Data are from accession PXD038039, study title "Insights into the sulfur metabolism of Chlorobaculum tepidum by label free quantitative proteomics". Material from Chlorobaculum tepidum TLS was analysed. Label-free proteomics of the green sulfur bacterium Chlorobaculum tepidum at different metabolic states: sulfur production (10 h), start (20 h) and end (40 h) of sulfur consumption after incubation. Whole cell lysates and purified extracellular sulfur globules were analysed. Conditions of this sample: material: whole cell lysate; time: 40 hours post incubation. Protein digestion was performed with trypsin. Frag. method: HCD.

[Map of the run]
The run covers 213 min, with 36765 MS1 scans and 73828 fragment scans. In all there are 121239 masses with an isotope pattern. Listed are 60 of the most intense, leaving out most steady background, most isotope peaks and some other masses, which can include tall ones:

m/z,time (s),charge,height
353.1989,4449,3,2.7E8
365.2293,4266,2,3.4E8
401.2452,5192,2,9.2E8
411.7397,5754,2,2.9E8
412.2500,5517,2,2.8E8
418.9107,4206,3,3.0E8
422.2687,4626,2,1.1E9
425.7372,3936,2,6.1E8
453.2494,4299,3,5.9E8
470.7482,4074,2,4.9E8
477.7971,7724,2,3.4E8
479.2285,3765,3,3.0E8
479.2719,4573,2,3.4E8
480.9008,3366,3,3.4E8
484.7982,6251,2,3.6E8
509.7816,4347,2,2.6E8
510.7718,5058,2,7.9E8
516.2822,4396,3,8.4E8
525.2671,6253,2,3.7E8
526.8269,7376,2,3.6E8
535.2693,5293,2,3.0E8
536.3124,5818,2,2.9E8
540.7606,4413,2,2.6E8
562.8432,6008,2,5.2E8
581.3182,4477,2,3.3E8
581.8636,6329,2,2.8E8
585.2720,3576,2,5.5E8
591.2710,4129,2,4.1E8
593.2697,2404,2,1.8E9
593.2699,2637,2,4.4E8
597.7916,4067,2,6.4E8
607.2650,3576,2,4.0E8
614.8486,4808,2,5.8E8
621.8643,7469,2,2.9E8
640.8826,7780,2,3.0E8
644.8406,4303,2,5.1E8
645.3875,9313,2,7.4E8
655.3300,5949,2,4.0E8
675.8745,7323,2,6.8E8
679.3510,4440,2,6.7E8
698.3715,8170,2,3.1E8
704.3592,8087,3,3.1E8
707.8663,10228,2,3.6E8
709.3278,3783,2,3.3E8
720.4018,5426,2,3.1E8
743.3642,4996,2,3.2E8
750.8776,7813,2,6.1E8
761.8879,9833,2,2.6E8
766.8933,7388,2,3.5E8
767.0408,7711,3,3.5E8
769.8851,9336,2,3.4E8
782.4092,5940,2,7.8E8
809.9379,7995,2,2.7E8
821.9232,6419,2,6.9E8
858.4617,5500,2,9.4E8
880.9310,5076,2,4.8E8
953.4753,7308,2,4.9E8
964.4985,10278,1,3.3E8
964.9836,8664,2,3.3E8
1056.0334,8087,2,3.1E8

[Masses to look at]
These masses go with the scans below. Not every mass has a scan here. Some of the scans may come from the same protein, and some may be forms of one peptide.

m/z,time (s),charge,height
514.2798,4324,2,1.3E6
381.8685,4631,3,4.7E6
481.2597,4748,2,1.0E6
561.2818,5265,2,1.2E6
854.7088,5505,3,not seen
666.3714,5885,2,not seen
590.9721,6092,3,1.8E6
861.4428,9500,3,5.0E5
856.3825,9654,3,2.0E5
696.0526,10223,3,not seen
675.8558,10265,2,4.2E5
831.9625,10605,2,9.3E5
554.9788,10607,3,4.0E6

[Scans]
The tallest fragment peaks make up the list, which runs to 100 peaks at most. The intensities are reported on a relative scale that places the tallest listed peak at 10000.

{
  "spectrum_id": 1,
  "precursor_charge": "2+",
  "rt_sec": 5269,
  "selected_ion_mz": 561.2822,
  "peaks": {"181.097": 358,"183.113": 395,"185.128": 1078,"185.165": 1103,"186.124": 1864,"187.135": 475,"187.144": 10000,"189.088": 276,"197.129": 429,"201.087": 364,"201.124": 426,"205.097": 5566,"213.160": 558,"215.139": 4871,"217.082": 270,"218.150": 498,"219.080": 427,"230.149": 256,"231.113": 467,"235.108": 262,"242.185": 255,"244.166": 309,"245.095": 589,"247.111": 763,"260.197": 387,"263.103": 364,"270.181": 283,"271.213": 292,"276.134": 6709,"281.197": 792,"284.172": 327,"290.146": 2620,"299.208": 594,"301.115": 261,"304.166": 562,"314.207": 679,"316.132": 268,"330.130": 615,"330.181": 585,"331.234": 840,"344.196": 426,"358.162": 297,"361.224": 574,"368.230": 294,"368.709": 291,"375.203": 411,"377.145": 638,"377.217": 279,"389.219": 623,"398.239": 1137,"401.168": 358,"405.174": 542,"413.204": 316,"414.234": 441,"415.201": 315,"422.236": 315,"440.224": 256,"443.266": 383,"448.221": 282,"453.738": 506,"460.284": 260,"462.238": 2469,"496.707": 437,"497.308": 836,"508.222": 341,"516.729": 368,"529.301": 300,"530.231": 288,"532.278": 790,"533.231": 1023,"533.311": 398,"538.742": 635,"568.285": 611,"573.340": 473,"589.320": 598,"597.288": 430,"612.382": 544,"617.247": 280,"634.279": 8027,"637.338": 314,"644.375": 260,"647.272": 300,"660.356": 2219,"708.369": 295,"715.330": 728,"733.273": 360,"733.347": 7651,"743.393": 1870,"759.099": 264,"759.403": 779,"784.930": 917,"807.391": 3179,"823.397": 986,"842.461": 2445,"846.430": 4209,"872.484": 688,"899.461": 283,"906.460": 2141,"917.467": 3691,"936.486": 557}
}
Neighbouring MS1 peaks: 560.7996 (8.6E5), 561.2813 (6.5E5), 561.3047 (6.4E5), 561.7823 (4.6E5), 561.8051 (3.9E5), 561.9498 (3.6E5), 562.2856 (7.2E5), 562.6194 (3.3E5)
Best hit: GFALVTQDDR - near certain
Fragment matches: 205.097 b2; 276.134 b3; 290.146 y2; 361.224 a4; 389.219 b4; 405.174 y3; 533.231 y4; 617.247 y5-NH3; 634.279 y5; 715.330 y6-H2O; 733.347 y6; 846.430 y7; 899.461 y8-H2O; 917.467 y8
Probably mixed in: TLVM[Oxidation]AEEALK (2+), giving 215.139 b2; 260.197 y2; 314.207 b3; 331.234 y3; 532.278 b5; 589.320 y5; 660.356 y6; 807.391 y7; 906.460 y8

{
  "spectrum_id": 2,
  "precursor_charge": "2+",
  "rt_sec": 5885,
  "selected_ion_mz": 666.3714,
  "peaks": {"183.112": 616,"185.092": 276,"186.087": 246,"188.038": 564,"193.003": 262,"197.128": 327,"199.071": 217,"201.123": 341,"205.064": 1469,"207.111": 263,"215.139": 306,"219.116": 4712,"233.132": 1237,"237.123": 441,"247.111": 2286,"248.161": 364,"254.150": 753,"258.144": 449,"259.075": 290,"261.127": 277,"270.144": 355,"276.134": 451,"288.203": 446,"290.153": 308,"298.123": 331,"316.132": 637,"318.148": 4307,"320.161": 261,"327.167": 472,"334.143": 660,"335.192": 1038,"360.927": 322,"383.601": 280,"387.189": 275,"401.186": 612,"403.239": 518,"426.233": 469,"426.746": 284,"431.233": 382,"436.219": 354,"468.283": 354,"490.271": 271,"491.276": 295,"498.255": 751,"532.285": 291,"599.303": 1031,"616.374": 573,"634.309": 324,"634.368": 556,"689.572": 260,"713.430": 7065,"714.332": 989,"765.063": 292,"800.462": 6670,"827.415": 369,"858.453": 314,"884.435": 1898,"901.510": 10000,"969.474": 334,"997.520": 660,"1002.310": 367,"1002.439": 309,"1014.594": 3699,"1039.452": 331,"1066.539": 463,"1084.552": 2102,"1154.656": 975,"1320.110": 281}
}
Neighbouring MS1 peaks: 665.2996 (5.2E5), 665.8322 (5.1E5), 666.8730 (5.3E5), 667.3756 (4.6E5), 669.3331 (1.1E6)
Best hit: IGM[Oxidation]ITSPTGAVIR - near certain
Fragment matches: 185.092 SP internal; 197.128 IT-H2O internal; 205.064 GM[Oxidation] internal; 215.139 IT internal; 233.132 M[Oxidation]I-CO internal; 254.150 b3-CH4SO; 261.127 M[Oxidation]I internal; 288.203 y2; 290.153 a3; 318.148 b3; 327.167 PTGA internal; 387.189 TSPT internal; 403.239 a4; 426.233 PTGAV internal; 431.233 b4; 468.283 b5-CH4SO; 532.285 b5; 616.374 y6; 634.368 p-CH4SO 2+; 713.430 y7; 800.462 y8; 901.510 y9; 1014.594 y10; 1154.656 y12-CH4SO
Probably mixed in: M[Oxidation]VSLGIDTYSTK (2+), giving 247.111 b2; 248.161 y2; 334.143 b3; 335.192 y3; 498.255 y4; 599.303 y5; 714.332 y6; 827.415 y7; 884.435 y8; 997.520 y9; 1084.552 y10

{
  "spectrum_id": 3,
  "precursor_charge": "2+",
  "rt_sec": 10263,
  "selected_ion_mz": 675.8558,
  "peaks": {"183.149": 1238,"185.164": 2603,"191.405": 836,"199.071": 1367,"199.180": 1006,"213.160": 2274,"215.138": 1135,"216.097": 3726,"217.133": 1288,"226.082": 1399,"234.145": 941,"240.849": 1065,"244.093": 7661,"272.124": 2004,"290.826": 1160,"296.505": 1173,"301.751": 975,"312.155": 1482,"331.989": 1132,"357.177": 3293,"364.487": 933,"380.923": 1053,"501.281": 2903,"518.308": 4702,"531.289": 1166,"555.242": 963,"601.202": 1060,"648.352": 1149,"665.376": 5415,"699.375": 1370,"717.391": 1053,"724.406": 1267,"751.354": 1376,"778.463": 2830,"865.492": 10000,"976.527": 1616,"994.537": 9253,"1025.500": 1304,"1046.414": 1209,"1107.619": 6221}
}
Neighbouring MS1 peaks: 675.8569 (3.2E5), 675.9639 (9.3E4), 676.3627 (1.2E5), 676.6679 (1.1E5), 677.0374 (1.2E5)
Best hit: NELESLFPFVR - near certain
Fragment matches: 216.097 a2; 226.082 b2-H2O; 244.093 b2; 357.177 b3; 501.281 y4-NH3; 518.308 y4; 555.242 b5-H2O; 648.352 y5-NH3; 665.376 y5; 778.463 y6; 865.492 y7; 976.527 y8-H2O; 994.537 y8; 1107.619 y9

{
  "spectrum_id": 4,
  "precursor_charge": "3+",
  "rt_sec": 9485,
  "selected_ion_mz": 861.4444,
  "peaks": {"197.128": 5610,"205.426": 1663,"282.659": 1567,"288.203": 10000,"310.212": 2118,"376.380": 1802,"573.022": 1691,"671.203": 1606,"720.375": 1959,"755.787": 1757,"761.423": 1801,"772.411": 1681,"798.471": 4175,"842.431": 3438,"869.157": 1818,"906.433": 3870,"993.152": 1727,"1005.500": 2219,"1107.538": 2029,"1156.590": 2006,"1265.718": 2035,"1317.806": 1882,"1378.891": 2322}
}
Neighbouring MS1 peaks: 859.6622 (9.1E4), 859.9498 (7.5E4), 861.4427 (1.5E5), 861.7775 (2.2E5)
Best hit: SAIPVISAVGHETDLSVADM[Oxidation]VADLR - toss-up
Fragment matches: 288.203 y2; 310.212 IPV internal; 720.375 y6; 842.431 y8-CH4SO; 906.433 y8; 1005.500 y9

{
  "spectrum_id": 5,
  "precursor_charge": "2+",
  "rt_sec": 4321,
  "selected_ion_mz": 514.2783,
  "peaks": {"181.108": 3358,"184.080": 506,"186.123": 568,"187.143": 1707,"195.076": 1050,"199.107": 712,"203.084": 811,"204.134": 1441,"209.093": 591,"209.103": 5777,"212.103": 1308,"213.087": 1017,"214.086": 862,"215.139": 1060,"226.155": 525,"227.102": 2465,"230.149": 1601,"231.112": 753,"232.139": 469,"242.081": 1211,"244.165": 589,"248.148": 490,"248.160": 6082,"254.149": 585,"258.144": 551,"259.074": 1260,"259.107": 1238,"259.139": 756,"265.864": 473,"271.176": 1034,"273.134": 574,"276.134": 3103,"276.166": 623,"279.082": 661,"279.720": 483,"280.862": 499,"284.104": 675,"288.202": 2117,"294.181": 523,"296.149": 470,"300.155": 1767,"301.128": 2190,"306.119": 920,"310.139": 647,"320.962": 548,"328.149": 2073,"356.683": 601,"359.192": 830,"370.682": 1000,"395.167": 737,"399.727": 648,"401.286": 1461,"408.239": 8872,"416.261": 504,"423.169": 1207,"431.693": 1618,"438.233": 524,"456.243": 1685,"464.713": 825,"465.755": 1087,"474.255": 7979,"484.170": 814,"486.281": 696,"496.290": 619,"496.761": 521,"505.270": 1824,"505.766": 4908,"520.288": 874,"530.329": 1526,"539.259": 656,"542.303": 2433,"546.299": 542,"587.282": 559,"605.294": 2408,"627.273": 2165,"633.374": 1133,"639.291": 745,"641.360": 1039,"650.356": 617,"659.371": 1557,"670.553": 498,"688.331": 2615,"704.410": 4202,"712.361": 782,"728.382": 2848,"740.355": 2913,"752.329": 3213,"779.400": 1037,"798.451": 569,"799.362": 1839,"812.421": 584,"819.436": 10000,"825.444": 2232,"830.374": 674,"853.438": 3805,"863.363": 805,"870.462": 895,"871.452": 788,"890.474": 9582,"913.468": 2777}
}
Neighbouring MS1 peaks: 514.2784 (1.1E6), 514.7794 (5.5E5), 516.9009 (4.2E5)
Best hit: PDREELLR - near certain
Fragment matches: 195.076 b2-H2O; 213.087 b2; 271.176 y2-NH3; 288.202 y2; 370.682 b6 2+; 399.727 y6-NH3 2+; 401.286 y3; 408.239 y6 2+; 465.755 y7 2+; 505.270 p-H2O 2+; 505.766 p-NH3 2+; 530.329 y4; 627.273 b5; 641.360 y5-H2O; 659.371 y5; 712.361 a6; 740.355 b6; 798.451 y6-NH3; 825.444 a7; 853.438 b7; 913.468 y7-NH3

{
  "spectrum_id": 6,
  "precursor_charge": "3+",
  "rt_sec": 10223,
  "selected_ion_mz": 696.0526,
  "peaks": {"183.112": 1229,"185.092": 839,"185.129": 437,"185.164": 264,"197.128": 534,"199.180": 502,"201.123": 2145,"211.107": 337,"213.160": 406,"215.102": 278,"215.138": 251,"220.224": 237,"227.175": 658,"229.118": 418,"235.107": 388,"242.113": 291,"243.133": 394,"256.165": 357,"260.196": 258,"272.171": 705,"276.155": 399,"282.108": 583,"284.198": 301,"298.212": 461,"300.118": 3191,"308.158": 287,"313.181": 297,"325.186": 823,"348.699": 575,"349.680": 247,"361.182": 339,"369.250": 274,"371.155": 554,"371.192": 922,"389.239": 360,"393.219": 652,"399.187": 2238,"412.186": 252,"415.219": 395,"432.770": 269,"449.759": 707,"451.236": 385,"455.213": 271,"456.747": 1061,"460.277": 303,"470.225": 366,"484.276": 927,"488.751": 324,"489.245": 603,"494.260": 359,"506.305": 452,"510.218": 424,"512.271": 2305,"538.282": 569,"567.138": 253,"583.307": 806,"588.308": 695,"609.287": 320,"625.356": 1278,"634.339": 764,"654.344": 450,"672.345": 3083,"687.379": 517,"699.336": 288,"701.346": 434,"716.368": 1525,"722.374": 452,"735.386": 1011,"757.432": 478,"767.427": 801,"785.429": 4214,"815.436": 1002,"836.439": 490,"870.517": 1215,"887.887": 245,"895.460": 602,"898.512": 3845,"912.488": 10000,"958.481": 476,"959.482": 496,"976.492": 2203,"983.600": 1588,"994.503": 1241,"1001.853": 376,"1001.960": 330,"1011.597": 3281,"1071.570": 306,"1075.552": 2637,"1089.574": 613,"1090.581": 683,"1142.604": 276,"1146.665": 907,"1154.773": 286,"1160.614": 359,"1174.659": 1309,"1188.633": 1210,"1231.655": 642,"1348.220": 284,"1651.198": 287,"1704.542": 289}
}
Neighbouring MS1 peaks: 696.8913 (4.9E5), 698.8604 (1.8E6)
Best hit: RFPAAELLLYPVQVQGER - near certain
Fragment matches: 197.128 PV internal; 199.180 LL-CO internal; 215.138 EL-CO internal; 227.175 LL internal; 243.133 EL internal; 325.186 PVQ internal; 349.680 y6-H2O 2+; 361.182 y3; 393.219 b7 2+; 449.759 b8 2+; 456.747 y8 2+; 489.245 y4; 506.305 b9 2+; 538.282 y9 2+; 588.308 y5; 672.345 b6; 699.336 y6-NH3; 716.368 y6; 757.432 a7; 785.429 b7; 815.436 y7; 870.517 a8; 895.460 y8-NH3; 898.512 b8; 912.488 y8; 983.600 a9; 1011.597 b9; 1075.552 y9; 1146.665 a10; 1174.659 b10; 1188.633 y10

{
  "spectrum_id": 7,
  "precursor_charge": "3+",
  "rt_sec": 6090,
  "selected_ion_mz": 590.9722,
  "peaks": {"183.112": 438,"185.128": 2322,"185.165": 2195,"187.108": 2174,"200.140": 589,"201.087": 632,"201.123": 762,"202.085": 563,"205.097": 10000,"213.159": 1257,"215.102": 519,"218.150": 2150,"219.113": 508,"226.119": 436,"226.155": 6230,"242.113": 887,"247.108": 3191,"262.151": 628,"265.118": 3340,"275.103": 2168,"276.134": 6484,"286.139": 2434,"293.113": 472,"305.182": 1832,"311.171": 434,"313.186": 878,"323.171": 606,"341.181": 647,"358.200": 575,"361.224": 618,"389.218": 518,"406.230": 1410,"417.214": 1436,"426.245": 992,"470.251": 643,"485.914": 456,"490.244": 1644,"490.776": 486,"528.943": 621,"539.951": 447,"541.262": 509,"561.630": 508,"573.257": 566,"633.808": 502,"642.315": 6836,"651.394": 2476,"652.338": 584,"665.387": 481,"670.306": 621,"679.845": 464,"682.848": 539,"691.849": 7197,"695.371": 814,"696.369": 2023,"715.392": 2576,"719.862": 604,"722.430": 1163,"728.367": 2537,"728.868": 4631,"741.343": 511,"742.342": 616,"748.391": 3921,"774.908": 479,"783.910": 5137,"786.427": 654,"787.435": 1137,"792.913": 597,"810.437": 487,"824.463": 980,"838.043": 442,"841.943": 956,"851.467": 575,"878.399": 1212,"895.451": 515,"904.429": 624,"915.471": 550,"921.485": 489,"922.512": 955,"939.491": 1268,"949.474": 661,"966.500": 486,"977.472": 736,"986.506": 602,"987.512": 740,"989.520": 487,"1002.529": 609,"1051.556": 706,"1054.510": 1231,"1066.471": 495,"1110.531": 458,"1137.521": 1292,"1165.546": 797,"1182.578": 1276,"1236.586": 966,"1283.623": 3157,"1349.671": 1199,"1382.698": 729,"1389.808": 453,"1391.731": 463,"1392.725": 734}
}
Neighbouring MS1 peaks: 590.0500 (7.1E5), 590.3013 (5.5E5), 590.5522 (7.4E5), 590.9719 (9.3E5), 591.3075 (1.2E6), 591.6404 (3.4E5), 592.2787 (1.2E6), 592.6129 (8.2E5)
Relative to scan 1, the neutral mass is about 649.34 Da heavier. Shared peaks include that scan's b2, b3 and b4. Moved by the same mass: that scan's y2 to 939.491 (y8 here), y3 to 1054.510 (y9 here), y4 to 1182.578 (y10 here), y5 to 1283.623 (y11 here), y6 to 1382.698 (y12 here).
Best hit: GFALVTQDDRYVTSAK - near certain
Fragment matches: 185.128 AL internal; 185.165 LV-CO internal; 200.140 y2-H2O; 201.123 y2-NH3; 205.097 b2; 213.159 LV internal; 218.150 y2; 219.113 FA internal; 276.134 b3; 305.182 y3; 361.224 a4; 389.218 b4; 406.230 y4; 470.251 y8 2+; 633.808 b11 2+; 642.315 y11 2+; 682.848 y12-H2O 2+; 691.849 y12 2+; 748.391 y13 2+; 774.908 y14-H2O 2+; 783.910 y14 2+; 824.463 y7; 921.485 y8-H2O; 939.491 y8; 1054.510 y9; 1165.546 y10-NH3; 1182.578 y10; 1283.623 y11; 1382.698 y12
Probably mixed in: EYGIDVPKPGSVEAEAPKPM[Oxidation]AR (4+), giving 293.113 b2; 490.244 y4; 715.392 y6; 786.427 y7; 915.471 y8; 986.506 y9

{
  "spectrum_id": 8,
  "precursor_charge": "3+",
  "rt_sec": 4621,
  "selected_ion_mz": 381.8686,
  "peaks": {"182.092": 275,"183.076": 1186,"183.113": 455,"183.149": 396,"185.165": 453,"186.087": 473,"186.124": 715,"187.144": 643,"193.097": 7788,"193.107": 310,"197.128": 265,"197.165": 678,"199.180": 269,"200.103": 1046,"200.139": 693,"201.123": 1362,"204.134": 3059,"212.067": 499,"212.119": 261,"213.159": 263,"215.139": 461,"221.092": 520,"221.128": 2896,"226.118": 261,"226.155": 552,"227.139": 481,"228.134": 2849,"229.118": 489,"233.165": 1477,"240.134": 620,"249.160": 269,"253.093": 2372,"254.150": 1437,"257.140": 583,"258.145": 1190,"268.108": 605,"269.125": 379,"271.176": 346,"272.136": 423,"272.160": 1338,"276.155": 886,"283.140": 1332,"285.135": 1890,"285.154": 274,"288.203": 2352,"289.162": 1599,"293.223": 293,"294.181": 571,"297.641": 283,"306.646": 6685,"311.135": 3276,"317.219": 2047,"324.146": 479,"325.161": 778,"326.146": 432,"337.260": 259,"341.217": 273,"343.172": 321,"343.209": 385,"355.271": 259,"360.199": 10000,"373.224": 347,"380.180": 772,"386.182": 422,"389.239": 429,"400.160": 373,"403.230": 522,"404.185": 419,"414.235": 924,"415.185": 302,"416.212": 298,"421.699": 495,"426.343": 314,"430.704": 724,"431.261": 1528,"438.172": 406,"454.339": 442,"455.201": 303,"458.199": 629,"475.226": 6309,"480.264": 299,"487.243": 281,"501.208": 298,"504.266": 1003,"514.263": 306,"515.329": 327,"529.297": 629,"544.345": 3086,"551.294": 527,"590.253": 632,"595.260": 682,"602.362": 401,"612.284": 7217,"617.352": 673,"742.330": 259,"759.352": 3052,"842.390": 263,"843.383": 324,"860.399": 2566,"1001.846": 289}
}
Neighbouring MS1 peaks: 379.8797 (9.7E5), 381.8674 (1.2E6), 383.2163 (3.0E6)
Best hit: IGLTFHDGQR - near certain
Fragment matches: 254.150 GLT-H2O internal; 272.160 GLT internal; 297.641 y5-H2O 2+; 306.646 y5 2+; 343.172 y3-NH3; 360.199 y3; 380.180 y6 2+; 386.182 TFH internal; 400.160 FHD internal; 421.699 y7-H2O 2+; 430.704 y7 2+; 438.172 HDGQ internal; 458.199 y4-NH3; 475.226 y4; 487.243 y8 2+; 501.208 TFHD internal; 595.260 y5-NH3; 612.284 y5; 742.330 y6-NH3; 759.352 y6; 842.390 y7-H2O; 860.399 y7

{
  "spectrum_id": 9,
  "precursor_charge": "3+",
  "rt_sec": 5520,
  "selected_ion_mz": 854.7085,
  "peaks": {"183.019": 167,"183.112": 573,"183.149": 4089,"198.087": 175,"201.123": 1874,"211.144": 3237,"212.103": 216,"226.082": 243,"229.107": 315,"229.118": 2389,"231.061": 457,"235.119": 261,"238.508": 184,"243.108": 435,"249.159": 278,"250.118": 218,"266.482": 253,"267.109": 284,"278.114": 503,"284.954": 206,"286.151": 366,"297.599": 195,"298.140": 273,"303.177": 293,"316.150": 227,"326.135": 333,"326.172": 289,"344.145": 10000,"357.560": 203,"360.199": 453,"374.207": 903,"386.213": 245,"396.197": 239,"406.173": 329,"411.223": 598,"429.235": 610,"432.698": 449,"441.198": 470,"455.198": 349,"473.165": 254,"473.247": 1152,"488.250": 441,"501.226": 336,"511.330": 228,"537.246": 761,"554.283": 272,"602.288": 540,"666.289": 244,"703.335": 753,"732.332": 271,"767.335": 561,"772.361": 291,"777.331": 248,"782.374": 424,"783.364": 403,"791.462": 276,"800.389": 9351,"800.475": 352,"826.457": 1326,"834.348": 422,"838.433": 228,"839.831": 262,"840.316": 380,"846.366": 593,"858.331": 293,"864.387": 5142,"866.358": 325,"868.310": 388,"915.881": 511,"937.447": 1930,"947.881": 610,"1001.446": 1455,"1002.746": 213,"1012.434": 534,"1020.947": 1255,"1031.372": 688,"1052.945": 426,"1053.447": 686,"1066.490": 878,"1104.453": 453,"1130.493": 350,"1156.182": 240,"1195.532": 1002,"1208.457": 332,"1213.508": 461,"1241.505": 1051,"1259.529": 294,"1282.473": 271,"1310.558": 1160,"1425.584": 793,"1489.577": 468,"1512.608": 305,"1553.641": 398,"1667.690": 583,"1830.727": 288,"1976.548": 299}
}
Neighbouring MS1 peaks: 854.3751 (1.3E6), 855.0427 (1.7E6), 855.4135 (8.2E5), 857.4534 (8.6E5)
Best hit: no peptide assigned
A peptide near this m/z would explain some peaks: IDDLPLYNQDDEEHPTESM[Oxidation]QR (3+), giving 229.118 b2; 303.177 y2; 344.145 b3; 537.246 y4; 554.283 b5; 666.289 y5; 767.335 y6; 864.387 y7; 1001.446 y8; 1130.493 y9; 1259.529 y10; 1489.577 y12

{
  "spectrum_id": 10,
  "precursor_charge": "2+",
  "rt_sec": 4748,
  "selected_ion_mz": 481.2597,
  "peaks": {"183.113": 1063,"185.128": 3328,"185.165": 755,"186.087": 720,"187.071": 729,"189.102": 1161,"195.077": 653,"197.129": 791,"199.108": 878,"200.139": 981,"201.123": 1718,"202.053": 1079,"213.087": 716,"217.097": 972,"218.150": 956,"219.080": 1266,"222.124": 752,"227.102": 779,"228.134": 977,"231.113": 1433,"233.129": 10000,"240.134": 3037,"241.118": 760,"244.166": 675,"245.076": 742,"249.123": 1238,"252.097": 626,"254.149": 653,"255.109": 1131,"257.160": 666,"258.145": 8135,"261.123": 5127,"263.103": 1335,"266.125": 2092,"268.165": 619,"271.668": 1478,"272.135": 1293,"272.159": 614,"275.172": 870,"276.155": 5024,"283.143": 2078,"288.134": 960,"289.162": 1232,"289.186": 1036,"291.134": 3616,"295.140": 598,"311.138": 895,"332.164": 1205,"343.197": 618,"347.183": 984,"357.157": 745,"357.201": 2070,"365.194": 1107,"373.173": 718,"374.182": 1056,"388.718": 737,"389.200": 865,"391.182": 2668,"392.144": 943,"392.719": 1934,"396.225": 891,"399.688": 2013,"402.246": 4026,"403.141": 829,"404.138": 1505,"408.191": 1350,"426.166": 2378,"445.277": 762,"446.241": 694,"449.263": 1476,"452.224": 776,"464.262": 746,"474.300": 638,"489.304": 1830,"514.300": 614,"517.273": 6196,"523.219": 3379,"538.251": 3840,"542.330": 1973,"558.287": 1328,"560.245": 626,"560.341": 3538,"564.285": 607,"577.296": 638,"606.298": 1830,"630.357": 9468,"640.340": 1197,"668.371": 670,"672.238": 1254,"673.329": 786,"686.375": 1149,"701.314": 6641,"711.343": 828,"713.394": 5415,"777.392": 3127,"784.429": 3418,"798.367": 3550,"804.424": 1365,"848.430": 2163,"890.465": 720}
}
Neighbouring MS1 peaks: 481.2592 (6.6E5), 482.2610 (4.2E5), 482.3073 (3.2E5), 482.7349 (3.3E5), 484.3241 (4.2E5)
Best hit: LAM[Oxidation]LDINR - near certain
Fragment matches: 185.128 b2; 268.165 b3-CH4SO; 272.135 y2-NH3; 289.162 y2; 332.164 b3; 357.201 y6-CH4SO 2+; 389.200 y6 2+; 402.246 y3; 449.263 p-CH4SO 2+; 517.273 y4; 630.357 y5; 713.394 y6-CH4SO; 777.392 y6; 784.429 y7-CH4SO; 848.430 y7

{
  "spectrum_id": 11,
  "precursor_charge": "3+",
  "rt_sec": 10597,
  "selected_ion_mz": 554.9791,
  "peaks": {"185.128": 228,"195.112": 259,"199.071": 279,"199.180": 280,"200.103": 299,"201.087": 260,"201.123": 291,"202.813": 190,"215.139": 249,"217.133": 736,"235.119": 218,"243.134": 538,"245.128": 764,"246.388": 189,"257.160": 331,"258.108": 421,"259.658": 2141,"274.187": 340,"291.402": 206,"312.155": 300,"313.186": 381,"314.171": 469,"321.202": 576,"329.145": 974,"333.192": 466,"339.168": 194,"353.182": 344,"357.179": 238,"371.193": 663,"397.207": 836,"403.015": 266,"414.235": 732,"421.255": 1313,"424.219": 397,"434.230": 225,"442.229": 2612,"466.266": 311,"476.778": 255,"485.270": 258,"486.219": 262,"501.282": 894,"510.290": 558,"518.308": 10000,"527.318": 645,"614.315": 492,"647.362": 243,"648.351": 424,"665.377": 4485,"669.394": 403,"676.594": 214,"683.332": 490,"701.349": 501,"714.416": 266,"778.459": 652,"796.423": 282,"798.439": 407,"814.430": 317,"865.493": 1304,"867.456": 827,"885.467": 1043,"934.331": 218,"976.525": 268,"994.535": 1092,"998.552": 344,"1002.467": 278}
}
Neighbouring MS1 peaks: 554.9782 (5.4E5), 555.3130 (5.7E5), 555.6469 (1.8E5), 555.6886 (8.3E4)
Relative to scan 3, this peptide measures about 312.22 Da heavier. The peaks in common include scan 3's y4, y5, y6, y7 and y8. Shifted by that mass: that scan's b3 to 669.394 (b6 here).
Best hit: AIKNELESLFPFVR - near certain
Fragment matches: 185.128 b2; 201.123 SL internal; 215.139 EL-CO internal; 217.133 FP-CO internal; 243.134 EL internal; 245.128 FP internal; 257.160 y2-NH3; 259.658 y4 2+; 274.187 y2; 333.192 y5 2+; 339.168 NEL-H2O internal; 357.179 NEL internal; 421.255 y3; 434.230 b8-H2O 2+; 485.270 IKNE internal; 486.219 NELE internal; 501.282 y4-NH3; 518.308 y4; 648.351 y5-NH3; 665.377 y5; 669.394 b6; 778.459 y6; 798.439 b7; 865.493 y7; 867.456 b8-H2O; 885.467 b8; 976.525 y8-H2O; 994.535 y8; 998.552 b9

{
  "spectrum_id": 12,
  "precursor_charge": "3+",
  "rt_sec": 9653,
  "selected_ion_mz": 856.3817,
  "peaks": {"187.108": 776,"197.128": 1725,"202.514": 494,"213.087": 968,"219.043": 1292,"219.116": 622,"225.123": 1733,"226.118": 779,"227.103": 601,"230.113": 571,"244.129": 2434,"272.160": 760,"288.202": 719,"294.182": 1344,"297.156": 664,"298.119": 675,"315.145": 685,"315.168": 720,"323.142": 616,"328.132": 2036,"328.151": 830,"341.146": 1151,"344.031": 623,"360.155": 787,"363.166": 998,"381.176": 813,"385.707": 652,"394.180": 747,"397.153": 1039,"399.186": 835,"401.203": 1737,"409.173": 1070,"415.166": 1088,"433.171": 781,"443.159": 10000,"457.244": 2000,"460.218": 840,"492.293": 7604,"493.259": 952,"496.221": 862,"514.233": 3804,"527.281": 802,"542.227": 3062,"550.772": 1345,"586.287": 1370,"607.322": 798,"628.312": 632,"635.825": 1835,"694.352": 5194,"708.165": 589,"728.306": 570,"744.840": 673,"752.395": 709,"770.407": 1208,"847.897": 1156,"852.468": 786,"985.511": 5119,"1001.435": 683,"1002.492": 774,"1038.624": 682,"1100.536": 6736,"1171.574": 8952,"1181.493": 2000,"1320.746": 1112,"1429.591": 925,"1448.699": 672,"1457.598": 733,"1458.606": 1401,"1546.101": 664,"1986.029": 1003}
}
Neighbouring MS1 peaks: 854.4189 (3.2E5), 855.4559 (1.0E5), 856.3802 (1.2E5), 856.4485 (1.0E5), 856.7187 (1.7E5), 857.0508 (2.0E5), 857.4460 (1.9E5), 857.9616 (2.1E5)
Best hit: no confident match

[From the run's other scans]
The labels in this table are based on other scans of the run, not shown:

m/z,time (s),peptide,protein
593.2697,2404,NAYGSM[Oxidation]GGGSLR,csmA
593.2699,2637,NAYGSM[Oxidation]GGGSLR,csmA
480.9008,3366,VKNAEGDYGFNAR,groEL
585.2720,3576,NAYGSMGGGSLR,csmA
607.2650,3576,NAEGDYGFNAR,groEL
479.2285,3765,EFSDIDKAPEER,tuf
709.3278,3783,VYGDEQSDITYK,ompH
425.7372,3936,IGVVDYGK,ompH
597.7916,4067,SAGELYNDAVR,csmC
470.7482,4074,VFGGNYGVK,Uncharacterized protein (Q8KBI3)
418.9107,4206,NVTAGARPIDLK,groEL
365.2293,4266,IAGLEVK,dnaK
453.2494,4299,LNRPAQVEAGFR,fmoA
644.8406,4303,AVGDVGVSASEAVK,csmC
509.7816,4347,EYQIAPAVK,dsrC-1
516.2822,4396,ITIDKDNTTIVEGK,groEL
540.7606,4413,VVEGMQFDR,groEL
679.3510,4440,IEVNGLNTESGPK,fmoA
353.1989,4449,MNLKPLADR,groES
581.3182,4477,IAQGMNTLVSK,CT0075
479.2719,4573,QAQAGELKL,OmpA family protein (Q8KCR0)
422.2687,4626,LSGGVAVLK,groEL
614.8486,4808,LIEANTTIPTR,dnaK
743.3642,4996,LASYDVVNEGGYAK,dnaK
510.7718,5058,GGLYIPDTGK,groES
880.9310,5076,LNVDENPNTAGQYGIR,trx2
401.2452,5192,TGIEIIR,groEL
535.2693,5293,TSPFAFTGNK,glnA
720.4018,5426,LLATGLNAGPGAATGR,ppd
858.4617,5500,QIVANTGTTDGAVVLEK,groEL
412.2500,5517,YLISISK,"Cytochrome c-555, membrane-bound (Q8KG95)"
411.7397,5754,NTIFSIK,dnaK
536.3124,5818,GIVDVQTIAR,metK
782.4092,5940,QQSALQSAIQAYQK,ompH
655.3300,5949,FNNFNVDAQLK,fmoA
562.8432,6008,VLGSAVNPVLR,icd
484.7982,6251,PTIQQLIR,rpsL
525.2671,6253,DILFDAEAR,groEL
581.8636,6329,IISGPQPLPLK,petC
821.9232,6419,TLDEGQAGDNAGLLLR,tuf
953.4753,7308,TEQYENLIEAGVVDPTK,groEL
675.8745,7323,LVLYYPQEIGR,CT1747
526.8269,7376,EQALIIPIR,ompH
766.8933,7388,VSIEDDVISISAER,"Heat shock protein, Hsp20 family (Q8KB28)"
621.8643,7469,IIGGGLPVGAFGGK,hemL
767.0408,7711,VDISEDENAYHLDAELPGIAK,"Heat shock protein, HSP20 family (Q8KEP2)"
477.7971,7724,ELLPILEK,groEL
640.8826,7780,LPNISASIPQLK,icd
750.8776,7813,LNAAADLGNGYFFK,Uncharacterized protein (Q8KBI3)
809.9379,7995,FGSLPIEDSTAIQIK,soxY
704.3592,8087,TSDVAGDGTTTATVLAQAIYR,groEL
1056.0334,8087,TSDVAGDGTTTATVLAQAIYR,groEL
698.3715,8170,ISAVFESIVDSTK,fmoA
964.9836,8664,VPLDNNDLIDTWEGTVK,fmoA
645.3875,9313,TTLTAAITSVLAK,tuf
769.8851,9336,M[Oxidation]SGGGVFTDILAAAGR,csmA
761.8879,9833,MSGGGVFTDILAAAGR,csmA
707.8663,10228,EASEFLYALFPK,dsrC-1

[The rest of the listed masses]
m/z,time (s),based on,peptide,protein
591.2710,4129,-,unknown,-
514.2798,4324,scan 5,PDREELLR,xseA
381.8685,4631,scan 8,IGLTFHDGQR,xseA
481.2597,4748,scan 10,LAM[Oxidation]LDINR,xseA
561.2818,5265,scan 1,GFALVTQDDR,xseA
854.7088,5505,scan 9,unknown,-
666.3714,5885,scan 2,IGM[Oxidation]ITSPTGAVIR,xseA
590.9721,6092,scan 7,GFALVTQDDRYVTSAK,xseA
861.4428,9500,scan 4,SAIPVISAVGHETDLSVADM[Oxidation]VADLR (uncertain),"xseA, if the peptide is right"
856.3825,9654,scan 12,unknown,-
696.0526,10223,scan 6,RFPAAELLLYPVQVQGER,xseA
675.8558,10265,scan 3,NELESLFPFVR,xseA
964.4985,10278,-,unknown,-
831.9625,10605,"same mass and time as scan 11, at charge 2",AIKNELESLFPFVR,xseA
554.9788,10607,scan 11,AIKNELESLFPFVR,xseA

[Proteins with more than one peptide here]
- Scans 1, 2, 3, 5, 6, 7, 8, 10 and 11: 9 peptides of Exodeoxyribonuclease 7 large subunit (xseA, Q8KBF9). These scans cover residues 14-27, 138-150, 159-176, 265-272, 348-355, 360-375 and 383-392 of its 398 residues. Scan 4 may belong here too.